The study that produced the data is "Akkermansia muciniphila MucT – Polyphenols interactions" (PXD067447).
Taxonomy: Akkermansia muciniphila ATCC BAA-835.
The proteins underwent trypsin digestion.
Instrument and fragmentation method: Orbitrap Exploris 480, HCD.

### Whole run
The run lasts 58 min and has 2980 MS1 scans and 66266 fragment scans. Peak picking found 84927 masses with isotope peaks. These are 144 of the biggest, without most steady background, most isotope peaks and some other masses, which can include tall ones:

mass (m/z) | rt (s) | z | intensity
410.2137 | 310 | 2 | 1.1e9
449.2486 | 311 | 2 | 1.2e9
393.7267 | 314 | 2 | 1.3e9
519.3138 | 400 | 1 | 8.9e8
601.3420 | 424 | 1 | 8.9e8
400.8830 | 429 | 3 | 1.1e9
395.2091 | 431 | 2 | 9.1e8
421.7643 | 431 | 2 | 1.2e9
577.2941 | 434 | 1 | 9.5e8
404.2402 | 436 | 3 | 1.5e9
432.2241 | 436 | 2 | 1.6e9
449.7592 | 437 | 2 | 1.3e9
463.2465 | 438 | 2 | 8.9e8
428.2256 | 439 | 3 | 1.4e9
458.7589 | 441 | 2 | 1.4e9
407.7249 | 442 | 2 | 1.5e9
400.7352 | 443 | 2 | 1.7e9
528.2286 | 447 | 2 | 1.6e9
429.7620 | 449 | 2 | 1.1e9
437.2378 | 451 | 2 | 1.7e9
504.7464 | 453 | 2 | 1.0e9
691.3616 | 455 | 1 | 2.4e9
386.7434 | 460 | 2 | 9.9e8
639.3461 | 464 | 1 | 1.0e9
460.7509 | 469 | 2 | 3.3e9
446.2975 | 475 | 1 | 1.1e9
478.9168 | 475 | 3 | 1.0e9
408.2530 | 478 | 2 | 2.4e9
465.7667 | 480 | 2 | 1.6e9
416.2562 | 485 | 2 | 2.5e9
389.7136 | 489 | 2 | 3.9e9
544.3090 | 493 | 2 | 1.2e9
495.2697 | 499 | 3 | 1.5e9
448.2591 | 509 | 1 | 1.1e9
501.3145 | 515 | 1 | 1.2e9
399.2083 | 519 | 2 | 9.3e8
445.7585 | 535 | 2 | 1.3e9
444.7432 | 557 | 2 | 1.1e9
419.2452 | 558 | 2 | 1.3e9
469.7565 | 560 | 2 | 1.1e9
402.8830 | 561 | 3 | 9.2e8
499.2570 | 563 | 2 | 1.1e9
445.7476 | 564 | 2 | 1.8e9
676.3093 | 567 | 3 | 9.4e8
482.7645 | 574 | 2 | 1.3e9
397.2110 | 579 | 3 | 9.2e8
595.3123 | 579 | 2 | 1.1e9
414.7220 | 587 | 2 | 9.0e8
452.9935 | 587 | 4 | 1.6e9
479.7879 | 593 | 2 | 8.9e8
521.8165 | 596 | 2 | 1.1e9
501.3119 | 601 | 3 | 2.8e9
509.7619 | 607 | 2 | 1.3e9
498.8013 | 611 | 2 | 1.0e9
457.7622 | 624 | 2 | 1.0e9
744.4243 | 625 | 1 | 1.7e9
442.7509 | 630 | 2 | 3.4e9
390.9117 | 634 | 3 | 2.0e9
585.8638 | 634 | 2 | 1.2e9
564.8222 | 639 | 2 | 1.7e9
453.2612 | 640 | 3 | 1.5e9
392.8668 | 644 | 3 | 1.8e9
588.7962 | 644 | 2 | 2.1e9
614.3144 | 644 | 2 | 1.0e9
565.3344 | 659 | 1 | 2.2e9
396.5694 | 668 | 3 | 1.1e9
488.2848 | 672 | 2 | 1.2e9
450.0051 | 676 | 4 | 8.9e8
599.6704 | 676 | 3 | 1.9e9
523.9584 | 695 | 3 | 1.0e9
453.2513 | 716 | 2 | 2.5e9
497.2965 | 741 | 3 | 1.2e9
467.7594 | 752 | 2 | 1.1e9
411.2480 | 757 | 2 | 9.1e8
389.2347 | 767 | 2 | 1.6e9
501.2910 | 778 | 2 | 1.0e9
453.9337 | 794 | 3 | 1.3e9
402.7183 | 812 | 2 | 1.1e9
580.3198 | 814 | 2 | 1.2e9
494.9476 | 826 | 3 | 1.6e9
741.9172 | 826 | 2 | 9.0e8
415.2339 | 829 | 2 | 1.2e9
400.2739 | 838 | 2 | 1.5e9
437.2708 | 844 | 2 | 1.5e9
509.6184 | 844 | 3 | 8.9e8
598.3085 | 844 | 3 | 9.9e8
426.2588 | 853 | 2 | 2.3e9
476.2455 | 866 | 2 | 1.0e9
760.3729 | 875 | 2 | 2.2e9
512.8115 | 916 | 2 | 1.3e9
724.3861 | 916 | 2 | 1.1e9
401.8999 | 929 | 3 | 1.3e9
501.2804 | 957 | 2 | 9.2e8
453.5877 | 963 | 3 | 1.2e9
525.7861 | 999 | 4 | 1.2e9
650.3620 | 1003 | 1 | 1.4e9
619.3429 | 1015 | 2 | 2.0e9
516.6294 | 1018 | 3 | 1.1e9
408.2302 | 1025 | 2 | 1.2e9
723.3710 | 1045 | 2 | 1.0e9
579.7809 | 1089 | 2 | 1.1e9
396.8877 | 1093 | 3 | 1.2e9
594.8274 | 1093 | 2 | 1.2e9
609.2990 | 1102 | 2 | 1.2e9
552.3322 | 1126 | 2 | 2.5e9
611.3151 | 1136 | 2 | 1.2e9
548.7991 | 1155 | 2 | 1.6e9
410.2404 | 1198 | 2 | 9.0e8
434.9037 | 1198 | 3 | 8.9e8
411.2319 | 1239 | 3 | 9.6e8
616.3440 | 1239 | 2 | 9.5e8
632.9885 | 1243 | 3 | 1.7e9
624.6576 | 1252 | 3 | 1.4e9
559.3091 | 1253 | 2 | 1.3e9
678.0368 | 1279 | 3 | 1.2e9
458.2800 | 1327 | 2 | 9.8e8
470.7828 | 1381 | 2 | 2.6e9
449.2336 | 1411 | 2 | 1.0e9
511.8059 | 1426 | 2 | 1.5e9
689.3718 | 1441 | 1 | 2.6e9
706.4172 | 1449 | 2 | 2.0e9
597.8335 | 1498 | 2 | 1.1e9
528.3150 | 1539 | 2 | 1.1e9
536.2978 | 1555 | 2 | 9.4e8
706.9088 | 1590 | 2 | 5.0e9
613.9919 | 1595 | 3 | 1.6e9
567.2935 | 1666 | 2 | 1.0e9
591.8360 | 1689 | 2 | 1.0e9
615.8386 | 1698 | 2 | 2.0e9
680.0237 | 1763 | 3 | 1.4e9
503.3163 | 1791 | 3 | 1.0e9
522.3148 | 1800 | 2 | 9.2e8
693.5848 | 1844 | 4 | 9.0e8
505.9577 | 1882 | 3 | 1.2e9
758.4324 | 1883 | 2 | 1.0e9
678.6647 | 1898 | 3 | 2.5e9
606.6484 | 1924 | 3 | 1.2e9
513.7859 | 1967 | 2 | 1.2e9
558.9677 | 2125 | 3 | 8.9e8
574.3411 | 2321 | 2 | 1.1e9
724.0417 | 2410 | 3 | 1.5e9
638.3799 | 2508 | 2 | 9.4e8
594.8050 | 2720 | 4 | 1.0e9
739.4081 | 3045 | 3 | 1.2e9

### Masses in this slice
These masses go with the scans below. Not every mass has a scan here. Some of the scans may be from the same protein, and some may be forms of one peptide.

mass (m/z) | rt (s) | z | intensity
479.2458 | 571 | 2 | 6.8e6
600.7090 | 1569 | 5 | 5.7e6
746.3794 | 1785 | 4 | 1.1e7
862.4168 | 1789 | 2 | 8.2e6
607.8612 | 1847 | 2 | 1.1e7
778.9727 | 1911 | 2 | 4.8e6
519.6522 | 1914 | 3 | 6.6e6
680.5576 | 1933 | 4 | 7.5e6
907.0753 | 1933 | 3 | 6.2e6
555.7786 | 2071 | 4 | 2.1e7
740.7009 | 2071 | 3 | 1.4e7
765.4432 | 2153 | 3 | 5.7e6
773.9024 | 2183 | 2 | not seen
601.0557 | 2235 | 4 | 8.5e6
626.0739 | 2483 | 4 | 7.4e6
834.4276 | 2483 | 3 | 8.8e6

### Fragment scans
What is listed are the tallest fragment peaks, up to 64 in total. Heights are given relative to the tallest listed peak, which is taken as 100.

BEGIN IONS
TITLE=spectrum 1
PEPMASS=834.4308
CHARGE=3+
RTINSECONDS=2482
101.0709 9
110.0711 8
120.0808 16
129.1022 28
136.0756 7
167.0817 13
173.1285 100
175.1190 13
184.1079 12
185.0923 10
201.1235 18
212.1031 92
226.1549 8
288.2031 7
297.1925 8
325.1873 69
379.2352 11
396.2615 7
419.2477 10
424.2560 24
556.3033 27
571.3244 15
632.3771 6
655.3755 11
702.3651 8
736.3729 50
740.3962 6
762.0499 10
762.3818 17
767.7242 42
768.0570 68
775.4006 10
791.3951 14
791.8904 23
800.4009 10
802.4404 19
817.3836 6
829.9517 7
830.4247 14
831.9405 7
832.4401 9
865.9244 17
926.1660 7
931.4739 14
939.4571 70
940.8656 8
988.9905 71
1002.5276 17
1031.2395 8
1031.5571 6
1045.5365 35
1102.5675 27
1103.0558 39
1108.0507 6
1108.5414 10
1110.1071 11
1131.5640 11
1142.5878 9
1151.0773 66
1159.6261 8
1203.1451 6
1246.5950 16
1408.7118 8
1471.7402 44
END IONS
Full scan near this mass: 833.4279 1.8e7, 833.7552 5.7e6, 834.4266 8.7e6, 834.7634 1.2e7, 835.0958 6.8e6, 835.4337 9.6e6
Proposed sequence: SIPNIVFMQPKDEAEFVHMLR [99%]
Source protein: 1-deoxy-D-xylulose-5-phosphate synthase (dxs, B2UMV1)
Explained peaks:
175.12,y(1)
288.20,y(2)
419.25,y(3)
556.30,y(4)
655.38,y(5)
802.44,y(6)
931.47,y(7)
1002.53,y(8)
1131.56,y(9)
1246.60,y(10)
1471.74,y(12)
736.37,y(12)(2+)
800.40,y(13)(2+)
865.92,y(14)(2+)
939.46,y(15)(2+)
988.99,y(16)(2+)
1045.54,y(17)(2+)
1102.57,y(18)(2+)
1151.08,y(19)(2+)
767.72,y(19)(3+)
201.12,b(2)
791.40,y(13)-18(2+)
791.89,y(13)-17(2+)
173.13,a(2)
184.11,internal PN-28
212.10,internal PN
226.15,internal PK
325.19,internal IPN
424.26,internal PNIV
571.32,internal PNIVF
702.37,internal PNIVFM
101.07,Imm-Q
110.07,Imm-H
120.08,Imm-F
768.06,y(19)(3+)+i

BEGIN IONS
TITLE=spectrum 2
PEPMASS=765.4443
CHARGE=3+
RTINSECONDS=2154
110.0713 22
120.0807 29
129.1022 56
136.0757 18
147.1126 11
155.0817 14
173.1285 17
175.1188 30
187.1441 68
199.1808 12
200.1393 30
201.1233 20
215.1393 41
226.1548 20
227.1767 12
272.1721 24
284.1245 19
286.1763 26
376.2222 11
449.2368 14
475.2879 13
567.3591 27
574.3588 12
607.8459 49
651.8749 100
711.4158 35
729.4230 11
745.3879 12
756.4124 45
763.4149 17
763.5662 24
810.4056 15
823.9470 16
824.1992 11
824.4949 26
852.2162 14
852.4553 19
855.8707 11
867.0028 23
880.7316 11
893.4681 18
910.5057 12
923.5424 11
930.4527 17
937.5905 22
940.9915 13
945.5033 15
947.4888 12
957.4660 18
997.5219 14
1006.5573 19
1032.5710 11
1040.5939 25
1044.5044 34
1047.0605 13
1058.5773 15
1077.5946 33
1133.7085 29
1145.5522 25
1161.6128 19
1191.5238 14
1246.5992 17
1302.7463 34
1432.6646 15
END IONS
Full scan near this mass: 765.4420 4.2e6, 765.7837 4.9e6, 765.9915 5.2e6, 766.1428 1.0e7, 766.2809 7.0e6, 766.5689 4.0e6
Proposed sequence: TLAYIKDLNEPVILHVVTQK [99%]
Source protein: 1-deoxy-D-xylulose-5-phosphate synthase (dxs, B2UMV1)
Explained peaks:
147.11,y(1)
376.22,y(3)
475.29,y(4)
574.36,y(5)
711.42,y(6)
824.49,y(7)
937.59,y(8)
1133.71,y(10)
567.36,y(10)(2+)
867.00,y(15)(2+)
923.54,y(16)(2+)
1040.59,y(18)(2+)
215.14,b(2)
286.18,b(3)
449.24,b(4)
1032.57,b(9)
1161.61,b(10)
910.51,b(16)(2+)
129.10,y(1)-18
187.14,a(2)
110.07,Imm-H
136.08,Imm-Y

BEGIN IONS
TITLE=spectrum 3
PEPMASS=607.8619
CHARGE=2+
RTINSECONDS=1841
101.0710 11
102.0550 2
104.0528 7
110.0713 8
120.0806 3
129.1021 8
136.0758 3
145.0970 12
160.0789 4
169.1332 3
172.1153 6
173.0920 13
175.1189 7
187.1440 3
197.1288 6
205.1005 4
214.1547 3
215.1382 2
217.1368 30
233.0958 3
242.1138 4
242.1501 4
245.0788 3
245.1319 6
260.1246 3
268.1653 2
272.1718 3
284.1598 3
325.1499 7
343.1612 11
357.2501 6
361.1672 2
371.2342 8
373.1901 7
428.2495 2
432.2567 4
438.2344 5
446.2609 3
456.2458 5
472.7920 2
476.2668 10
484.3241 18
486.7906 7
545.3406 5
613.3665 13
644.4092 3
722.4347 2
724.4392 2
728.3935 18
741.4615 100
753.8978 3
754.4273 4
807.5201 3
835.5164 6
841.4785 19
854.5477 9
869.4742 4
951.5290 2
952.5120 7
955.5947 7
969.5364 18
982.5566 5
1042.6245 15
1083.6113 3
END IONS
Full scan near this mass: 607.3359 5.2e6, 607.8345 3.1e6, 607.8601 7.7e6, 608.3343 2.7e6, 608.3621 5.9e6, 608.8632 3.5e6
Proposed sequence: TASTLPVISGLR [99%]
Source protein: Ferric uptake regulator, Fur family (Amuc_0486, B2UNV4)
Explained peaks:
175.12,y(1)
432.26,y(4)
545.34,y(5)
644.41,y(6)
741.46,y(7)
371.23,y(7)(2+)
854.55,y(8)
955.59,y(9)
1042.62,y(10)
173.09,b(2)
260.12,b(3)
724.44,y(7)-17
242.11,b(3)-18
343.16,b(4)-18
456.25,b(5)-18
145.10,a(2)
169.13,internal PV-28
187.14,internal TL-28
197.13,internal PV
215.14,internal TL

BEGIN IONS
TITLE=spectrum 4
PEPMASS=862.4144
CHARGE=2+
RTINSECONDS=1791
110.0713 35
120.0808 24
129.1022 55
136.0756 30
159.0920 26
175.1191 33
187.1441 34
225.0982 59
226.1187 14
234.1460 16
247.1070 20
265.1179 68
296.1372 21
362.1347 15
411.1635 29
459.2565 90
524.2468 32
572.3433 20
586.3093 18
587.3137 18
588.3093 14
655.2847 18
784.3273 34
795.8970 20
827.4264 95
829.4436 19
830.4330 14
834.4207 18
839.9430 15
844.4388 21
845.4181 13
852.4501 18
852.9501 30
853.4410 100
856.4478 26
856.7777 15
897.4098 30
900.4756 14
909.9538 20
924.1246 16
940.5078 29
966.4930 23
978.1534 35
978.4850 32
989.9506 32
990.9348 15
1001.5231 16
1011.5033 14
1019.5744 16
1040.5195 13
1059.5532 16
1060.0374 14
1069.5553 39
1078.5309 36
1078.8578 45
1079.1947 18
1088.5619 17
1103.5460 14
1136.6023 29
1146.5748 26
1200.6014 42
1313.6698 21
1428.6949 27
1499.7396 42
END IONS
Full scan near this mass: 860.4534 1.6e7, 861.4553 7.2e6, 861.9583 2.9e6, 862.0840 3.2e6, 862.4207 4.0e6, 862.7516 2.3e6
Proposed sequence: SHADLMEIPESELPR [90%]
Source protein: 1-deoxy-D-xylulose-5-phosphate synthase (dxs, B2UMV1)
Explained peaks:
175.12,y(1)
827.43,y(7)
940.51,y(8)
1069.56,y(9)
1200.60,y(10)
1313.67,y(11)
1428.69,y(12)
1499.74,y(13)
225.10,b(2)
296.14,b(3)
411.16,b(4)
524.25,b(5)
655.28,b(6)
784.33,b(7)
897.41,b(8)
110.07,Imm-H

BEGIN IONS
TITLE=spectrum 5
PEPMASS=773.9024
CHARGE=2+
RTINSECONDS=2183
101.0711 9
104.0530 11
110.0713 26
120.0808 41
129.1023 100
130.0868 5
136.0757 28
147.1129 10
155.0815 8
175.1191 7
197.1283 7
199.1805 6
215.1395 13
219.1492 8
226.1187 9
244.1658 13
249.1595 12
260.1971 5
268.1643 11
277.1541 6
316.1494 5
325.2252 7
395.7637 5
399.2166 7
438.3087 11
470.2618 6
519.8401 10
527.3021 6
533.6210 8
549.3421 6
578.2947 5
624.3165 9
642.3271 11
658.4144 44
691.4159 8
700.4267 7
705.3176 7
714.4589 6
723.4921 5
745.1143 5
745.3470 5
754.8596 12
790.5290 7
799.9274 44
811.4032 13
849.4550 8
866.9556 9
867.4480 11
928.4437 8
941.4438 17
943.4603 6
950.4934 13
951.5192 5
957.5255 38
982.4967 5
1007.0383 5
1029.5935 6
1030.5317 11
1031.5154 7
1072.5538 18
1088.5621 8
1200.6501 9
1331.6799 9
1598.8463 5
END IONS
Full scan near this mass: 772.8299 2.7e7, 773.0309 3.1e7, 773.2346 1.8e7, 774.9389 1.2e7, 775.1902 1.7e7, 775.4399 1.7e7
Proposed sequence: unassigned

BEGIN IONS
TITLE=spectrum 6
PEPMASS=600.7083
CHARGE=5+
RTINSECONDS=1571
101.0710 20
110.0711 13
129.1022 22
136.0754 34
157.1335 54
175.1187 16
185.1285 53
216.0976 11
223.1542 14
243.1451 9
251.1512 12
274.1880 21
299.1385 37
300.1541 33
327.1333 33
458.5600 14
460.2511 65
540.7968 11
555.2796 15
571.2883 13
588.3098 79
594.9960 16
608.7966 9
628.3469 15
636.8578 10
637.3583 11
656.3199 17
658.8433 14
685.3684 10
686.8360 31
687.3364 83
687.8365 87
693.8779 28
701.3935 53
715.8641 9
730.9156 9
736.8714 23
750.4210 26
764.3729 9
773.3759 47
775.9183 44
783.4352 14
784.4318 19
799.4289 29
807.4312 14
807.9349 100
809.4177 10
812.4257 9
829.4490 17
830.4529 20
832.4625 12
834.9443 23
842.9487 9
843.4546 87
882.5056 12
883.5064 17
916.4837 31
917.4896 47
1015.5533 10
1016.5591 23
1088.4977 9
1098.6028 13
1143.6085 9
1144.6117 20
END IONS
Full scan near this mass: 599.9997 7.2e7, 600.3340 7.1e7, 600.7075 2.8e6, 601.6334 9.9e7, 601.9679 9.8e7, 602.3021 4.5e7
Proposed sequence: QRQEVYQVLLEQRDHPTANEVYQR [60%]
Source protein: Ferric uptake regulator, Fur family (Amuc_0486, B2UNV4), if the peptide is right
Explained peaks:
175.12,y(1)
1144.61,b(9)
693.88,b(11)(2+)
656.32,y(11)-18(2+)
685.37,b(11)-17(2+)
101.07,a(1)
110.07,Imm-H
136.08,Imm-Y
Probably mixed in: IADLNKQVSQLQGEVR, charge 3, m/z 600.00; its peaks: b(2) 185.13, y(2) 274.19, b(3) 300.15, y(4) 460.25, y(5) 588.31, y(6) 701.39, b(7) 783.44, y(7) 829.45, b(8) 882.51, y(8) 916.48, y(9) 1015.55, y(10) 1143.61

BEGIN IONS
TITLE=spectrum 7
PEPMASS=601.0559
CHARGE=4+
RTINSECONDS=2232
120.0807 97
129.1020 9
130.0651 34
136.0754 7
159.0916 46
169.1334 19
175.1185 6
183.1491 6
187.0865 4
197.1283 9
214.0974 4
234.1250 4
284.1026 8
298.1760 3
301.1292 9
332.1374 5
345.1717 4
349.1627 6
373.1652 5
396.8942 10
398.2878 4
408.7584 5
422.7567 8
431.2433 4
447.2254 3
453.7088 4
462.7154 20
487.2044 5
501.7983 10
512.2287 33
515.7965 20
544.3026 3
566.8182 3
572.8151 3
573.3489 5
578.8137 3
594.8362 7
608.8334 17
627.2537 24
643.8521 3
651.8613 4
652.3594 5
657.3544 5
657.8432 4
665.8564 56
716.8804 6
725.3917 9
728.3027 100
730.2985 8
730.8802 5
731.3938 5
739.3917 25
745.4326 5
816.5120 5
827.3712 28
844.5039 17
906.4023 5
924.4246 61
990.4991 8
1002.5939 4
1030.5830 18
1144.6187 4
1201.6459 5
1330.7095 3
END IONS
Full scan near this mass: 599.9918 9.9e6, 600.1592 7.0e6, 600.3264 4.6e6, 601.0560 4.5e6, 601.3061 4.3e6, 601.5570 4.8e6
Proposed sequence: LPGRFYTQAQLK(+42.01)DLTDYCAR [70%]; (+42.01)-LPGRFYTQAQLKDLTDYCAR [20%]
Source protein: beta-N-acetylhexosaminidase (Amuc_0397, B2UNC4)
Explained peaks under the best match:
175.12,y(1)
349.16,y(3)
512.23,y(4)
627.25,y(5)
728.30,y(6)
332.14,y(3)-17
183.15,a(2)
120.08,Imm-F
136.08,Imm-Y

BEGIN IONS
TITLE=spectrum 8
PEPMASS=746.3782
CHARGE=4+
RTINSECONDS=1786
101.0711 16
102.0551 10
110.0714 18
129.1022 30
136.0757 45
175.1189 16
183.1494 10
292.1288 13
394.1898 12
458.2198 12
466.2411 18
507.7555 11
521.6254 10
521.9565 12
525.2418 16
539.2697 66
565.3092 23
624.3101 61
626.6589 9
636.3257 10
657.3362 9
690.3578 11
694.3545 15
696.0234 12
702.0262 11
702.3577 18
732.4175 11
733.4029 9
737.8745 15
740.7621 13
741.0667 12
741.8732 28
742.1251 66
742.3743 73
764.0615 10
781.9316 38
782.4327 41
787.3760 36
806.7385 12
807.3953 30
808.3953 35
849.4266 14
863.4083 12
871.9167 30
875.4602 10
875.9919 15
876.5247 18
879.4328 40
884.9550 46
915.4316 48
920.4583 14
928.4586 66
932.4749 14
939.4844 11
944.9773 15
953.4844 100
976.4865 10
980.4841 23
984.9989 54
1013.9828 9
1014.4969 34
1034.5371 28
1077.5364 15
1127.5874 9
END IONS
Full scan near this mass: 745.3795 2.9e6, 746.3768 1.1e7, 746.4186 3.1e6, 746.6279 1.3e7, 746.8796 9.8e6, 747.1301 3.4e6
Proposed sequence: (-17.03)-QRQEVYQVLLEQRDHPTANEVYQR [99%]
Source protein: Ferric uptake regulator, Fur family (Amuc_0486, B2UNV4)
Explained peaks:
175.12,y(1)
466.24,y(3)
565.31,y(4)
694.35,y(5)
808.40,y(6)
879.43,y(7)
980.48,y(8)
1077.54,y(9)
539.27,y(9)(2+)
807.40,y(13)(2+)
871.92,y(14)(2+)
928.46,y(15)(2+)
985.00,y(16)(2+)
1034.54,y(17)(2+)
525.24,b(4)
624.31,b(5)
787.38,b(6)
394.19,b(6)(2+)
915.43,b(7)
458.22,b(7)(2+)
1014.50,b(8)
507.76,b(8)(2+)
1127.59,b(9)
884.96,b(14)(2+)
953.48,b(15)(2+)
702.03,b(17)(3+)
806.74,b(20)(3+)
863.41,y(14)-17(2+)
976.49,y(16)-17(2+)
944.98,b(15)-17(2+)
741.87,prec-18(4+)
742.13,prec-17(4+)
292.13,internal YQ
101.07,Imm-Q
102.06,Imm-E
110.07,Imm-H
136.08,Imm-Y
702.36,b(17)(3+)+i
742.37,prec-17(4+)+i

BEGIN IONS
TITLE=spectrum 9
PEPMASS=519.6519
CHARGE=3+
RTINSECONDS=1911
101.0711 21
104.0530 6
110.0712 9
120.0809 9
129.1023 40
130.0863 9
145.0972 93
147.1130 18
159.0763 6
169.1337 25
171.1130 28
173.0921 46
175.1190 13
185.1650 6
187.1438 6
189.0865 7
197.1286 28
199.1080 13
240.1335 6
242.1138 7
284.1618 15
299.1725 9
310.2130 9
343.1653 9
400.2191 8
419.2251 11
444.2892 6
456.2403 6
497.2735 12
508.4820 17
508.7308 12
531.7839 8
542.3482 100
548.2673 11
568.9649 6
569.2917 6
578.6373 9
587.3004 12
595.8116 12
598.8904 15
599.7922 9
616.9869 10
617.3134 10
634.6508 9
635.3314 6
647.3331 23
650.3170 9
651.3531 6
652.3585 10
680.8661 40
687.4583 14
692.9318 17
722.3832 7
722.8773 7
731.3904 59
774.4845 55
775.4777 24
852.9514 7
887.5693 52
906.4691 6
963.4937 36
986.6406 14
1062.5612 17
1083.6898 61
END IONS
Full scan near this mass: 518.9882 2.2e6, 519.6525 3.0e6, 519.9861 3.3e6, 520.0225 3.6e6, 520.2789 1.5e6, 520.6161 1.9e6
Against scan 3, the neutral mass is about 342.22 Da heavier. Shared peaks include that scan's b(2). Moved by the same mass, divided by the ion's charge: scan 3's y(4) to 774.48 (y(7) here), y(5) to 887.57 (y(8) here), y(6) to 986.64 (y(9) here), y(7) to 1083.69 (y(10) here), y(7)(2+) to 542.35 (y(10)(2+) here).
Proposed sequence: TASTLPVISGLRLTK [99%]
Source protein: Ferric uptake regulator, Fur family (Amuc_0486, B2UNV4)
Explained peaks:
147.11,y(1)
687.46,y(6)
774.48,y(7)
887.57,y(8)
444.29,y(8)(2+)
986.64,y(9)
1083.69,y(10)
542.35,y(10)(2+)
598.89,y(11)(2+)
692.93,y(13)(2+)
173.09,b(2)
129.10,y(1)-18
130.09,y(1)-17
242.11,b(3)-18
343.17,b(4)-18
145.10,a(2)
159.08,internal AS
169.13,internal PV-28
171.11,internal GL
189.09,internal ST
197.13,internal PV
310.21,internal LPV

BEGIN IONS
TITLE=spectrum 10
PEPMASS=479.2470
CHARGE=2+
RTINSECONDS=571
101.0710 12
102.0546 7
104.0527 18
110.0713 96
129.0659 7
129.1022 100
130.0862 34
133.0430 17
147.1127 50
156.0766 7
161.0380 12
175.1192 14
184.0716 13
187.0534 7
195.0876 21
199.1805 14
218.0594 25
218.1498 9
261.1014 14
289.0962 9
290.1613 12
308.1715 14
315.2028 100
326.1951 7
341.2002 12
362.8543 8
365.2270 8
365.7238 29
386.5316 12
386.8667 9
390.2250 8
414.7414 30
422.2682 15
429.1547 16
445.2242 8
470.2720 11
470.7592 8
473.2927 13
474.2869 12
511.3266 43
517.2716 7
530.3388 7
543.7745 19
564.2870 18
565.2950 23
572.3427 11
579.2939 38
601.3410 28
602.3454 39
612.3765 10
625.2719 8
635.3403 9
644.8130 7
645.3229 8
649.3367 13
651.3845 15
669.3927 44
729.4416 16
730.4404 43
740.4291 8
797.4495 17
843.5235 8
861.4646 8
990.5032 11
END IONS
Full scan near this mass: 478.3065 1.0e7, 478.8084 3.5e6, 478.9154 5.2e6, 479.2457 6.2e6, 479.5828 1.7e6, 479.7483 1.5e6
Proposed sequence: GCGAGTPVPAK [99%]
Source protein: 1-deoxy-D-xylulose-5-phosphate synthase (dxs, B2UMV1)
Explained peaks:
147.11,y(1)
218.15,y(2)
315.20,y(3)
511.33,y(5)
612.38,y(6)
669.39,y(7)
740.43,y(8)
797.45,y(9)
161.04,b(2)
218.06,b(3)
289.10,b(4)
129.10,y(1)-18
130.09,y(1)-17
651.38,y(7)-18
326.20,y(7)-18(2+)
390.23,y(9)-18(2+)
429.15,b(6)-18
625.27,b(8)-18
133.04,a(2)
261.10,a(4)

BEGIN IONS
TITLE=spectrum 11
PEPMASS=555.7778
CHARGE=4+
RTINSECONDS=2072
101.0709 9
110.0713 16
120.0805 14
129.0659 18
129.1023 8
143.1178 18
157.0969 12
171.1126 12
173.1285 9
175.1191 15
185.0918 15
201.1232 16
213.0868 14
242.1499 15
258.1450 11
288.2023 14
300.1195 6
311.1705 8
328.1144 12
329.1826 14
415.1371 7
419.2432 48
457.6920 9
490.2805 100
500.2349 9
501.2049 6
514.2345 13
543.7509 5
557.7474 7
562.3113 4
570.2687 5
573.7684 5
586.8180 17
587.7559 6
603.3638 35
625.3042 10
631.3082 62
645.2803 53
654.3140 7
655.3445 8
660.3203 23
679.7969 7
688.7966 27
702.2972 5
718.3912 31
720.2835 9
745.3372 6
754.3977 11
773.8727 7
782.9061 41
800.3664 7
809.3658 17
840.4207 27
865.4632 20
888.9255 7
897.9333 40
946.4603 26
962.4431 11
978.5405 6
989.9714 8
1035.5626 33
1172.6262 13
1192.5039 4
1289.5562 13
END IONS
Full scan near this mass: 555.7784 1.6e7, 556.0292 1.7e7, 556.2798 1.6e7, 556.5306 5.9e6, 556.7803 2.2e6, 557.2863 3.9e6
Proposed sequence: AGLSPDDGPTHHGLFDIAMIR [99%]
Source protein: 1-deoxy-D-xylulose-5-phosphate synthase (dxs, B2UMV1)
Explained peaks:
175.12,y(1)
288.20,y(2)
419.24,y(3)
490.28,y(4)
603.36,y(5)
718.39,y(6)
865.46,y(7)
978.54,y(8)
1035.56,y(9)
1172.63,y(10)
586.82,y(10)(2+)
655.34,y(11)(2+)
754.40,y(13)(2+)
782.91,y(14)(2+)
840.42,y(15)(2+)
897.93,y(16)(2+)
946.46,y(17)(2+)
631.31,y(17)(3+)
989.97,y(18)(2+)
660.32,y(18)(3+)
129.07,b(2)
242.15,b(3)
329.18,b(4)
809.37,b(16)(2+)
888.93,y(16)-18(2+)
311.17,b(4)-18
800.37,b(16)-18(2+)
101.07,a(2)
143.12,internal GL-28
157.10,internal SP-28
171.11,internal GL
173.13,internal LS-28
185.09,internal SP
201.12,internal LS
213.09,internal PD
258.15,internal GLS
300.12,internal SPD
328.11,internal PDD
110.07,Imm-H
120.08,Imm-F

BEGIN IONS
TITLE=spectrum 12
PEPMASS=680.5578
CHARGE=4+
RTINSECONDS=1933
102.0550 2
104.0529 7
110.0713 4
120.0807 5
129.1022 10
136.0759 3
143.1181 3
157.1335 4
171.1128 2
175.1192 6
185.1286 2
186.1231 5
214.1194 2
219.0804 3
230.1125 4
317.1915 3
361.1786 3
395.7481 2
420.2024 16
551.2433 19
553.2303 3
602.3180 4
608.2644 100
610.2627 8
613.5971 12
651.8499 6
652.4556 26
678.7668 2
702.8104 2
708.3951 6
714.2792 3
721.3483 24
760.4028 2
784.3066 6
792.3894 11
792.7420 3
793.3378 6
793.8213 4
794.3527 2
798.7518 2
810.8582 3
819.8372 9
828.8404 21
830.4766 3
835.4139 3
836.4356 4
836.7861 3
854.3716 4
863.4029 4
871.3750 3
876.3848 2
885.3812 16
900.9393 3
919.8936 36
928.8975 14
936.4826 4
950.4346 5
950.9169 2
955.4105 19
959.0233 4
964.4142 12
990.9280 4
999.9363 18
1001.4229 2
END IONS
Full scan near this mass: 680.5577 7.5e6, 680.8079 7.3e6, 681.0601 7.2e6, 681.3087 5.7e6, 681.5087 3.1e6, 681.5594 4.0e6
Proposed sequence: MSESPHDSYGAGHAGTALSAALGMCAAR [99%]
Source protein: 1-deoxy-D-xylulose-5-phosphate synthase (dxs, B2UMV1)
Explained peaks:
175.12,y(1)
317.19,y(3)
420.20,y(4)
551.24,y(5)
608.26,y(6)
721.35,y(7)
361.18,y(7)(2+)
792.39,y(8)
219.08,b(2)
678.77,b(13)(2+)
714.28,b(14)(2+)
828.84,b(17)(2+)
885.38,b(18)(2+)
928.90,b(19)(2+)
964.41,b(20)(2+)
999.94,b(21)(2+)
819.84,b(17)-18(2+)
876.38,b(18)-18(2+)
919.89,b(19)-18(2+)
955.41,b(20)-18(2+)
990.93,b(21)-18(2+)
143.12,internal LG-28
157.13,internal AL-28
171.11,internal LG
185.13,internal AL
230.11,internal AGT
102.06,Imm-E
104.05,Imm-M
110.07,Imm-H
136.08,Imm-Y

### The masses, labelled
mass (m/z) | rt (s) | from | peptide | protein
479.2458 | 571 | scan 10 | GCGAGTPVPAK | dxs
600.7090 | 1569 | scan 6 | QRQEVYQVLLEQRDHPTANEVYQR (uncertain) | Ferric uptake regulator, Fur family (B2UNV4), if the peptide is right
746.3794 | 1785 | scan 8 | (-17.03)-QRQEVYQVLLEQRDHPTANEVYQR | Ferric uptake regulator, Fur family (B2UNV4)
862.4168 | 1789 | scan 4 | SHADLMEIPESELPR | dxs
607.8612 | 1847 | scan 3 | TASTLPVISGLR | Ferric uptake regulator, Fur family (B2UNV4)
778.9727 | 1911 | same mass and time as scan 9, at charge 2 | TASTLPVISGLRLTK | Ferric uptake regulator, Fur family (B2UNV4)
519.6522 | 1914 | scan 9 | TASTLPVISGLRLTK | Ferric uptake regulator, Fur family (B2UNV4)
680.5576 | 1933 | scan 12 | MSESPHDSYGAGHAGTALSAALGMCAAR | dxs
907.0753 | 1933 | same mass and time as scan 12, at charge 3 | MSESPHDSYGAGHAGTALSAALGMCAAR | dxs
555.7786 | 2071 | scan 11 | AGLSPDDGPTHHGLFDIAMIR | dxs
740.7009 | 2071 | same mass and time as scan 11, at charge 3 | AGLSPDDGPTHHGLFDIAMIR | dxs
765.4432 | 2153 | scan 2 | TLAYIKDLNEPVILHVVTQK | dxs
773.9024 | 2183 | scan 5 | unknown | -
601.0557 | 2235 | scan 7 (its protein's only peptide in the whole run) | LPGRFYTQAQLK(+42.01)DLTDYCAR (site uncertain) | beta-N-acetylhexosaminidase (B2UNC4) (rests on one peptide)
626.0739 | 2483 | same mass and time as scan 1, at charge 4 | SIPNIVFMQPKDEAEFVHMLR | dxs
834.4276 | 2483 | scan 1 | SIPNIVFMQPKDEAEFVHMLR | dxs

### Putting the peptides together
- Scans 1, 2, 4, 10, 11 and 12: 6 peptides of 1-deoxy-D-xylulose-5-phosphate synthase (dxs, B2UMV1). These scans cover residues 17-31, 111-138, 268-287, 422-463 and 480-490 of its 628 residues.
- Scans 3, 8 and 9: 3 peptides of Ferric uptake regulator, Fur family (Amuc_0486, B2UNV4). These scans cover residues 13-51 of its 146 residues. Scan 6 may belong here too.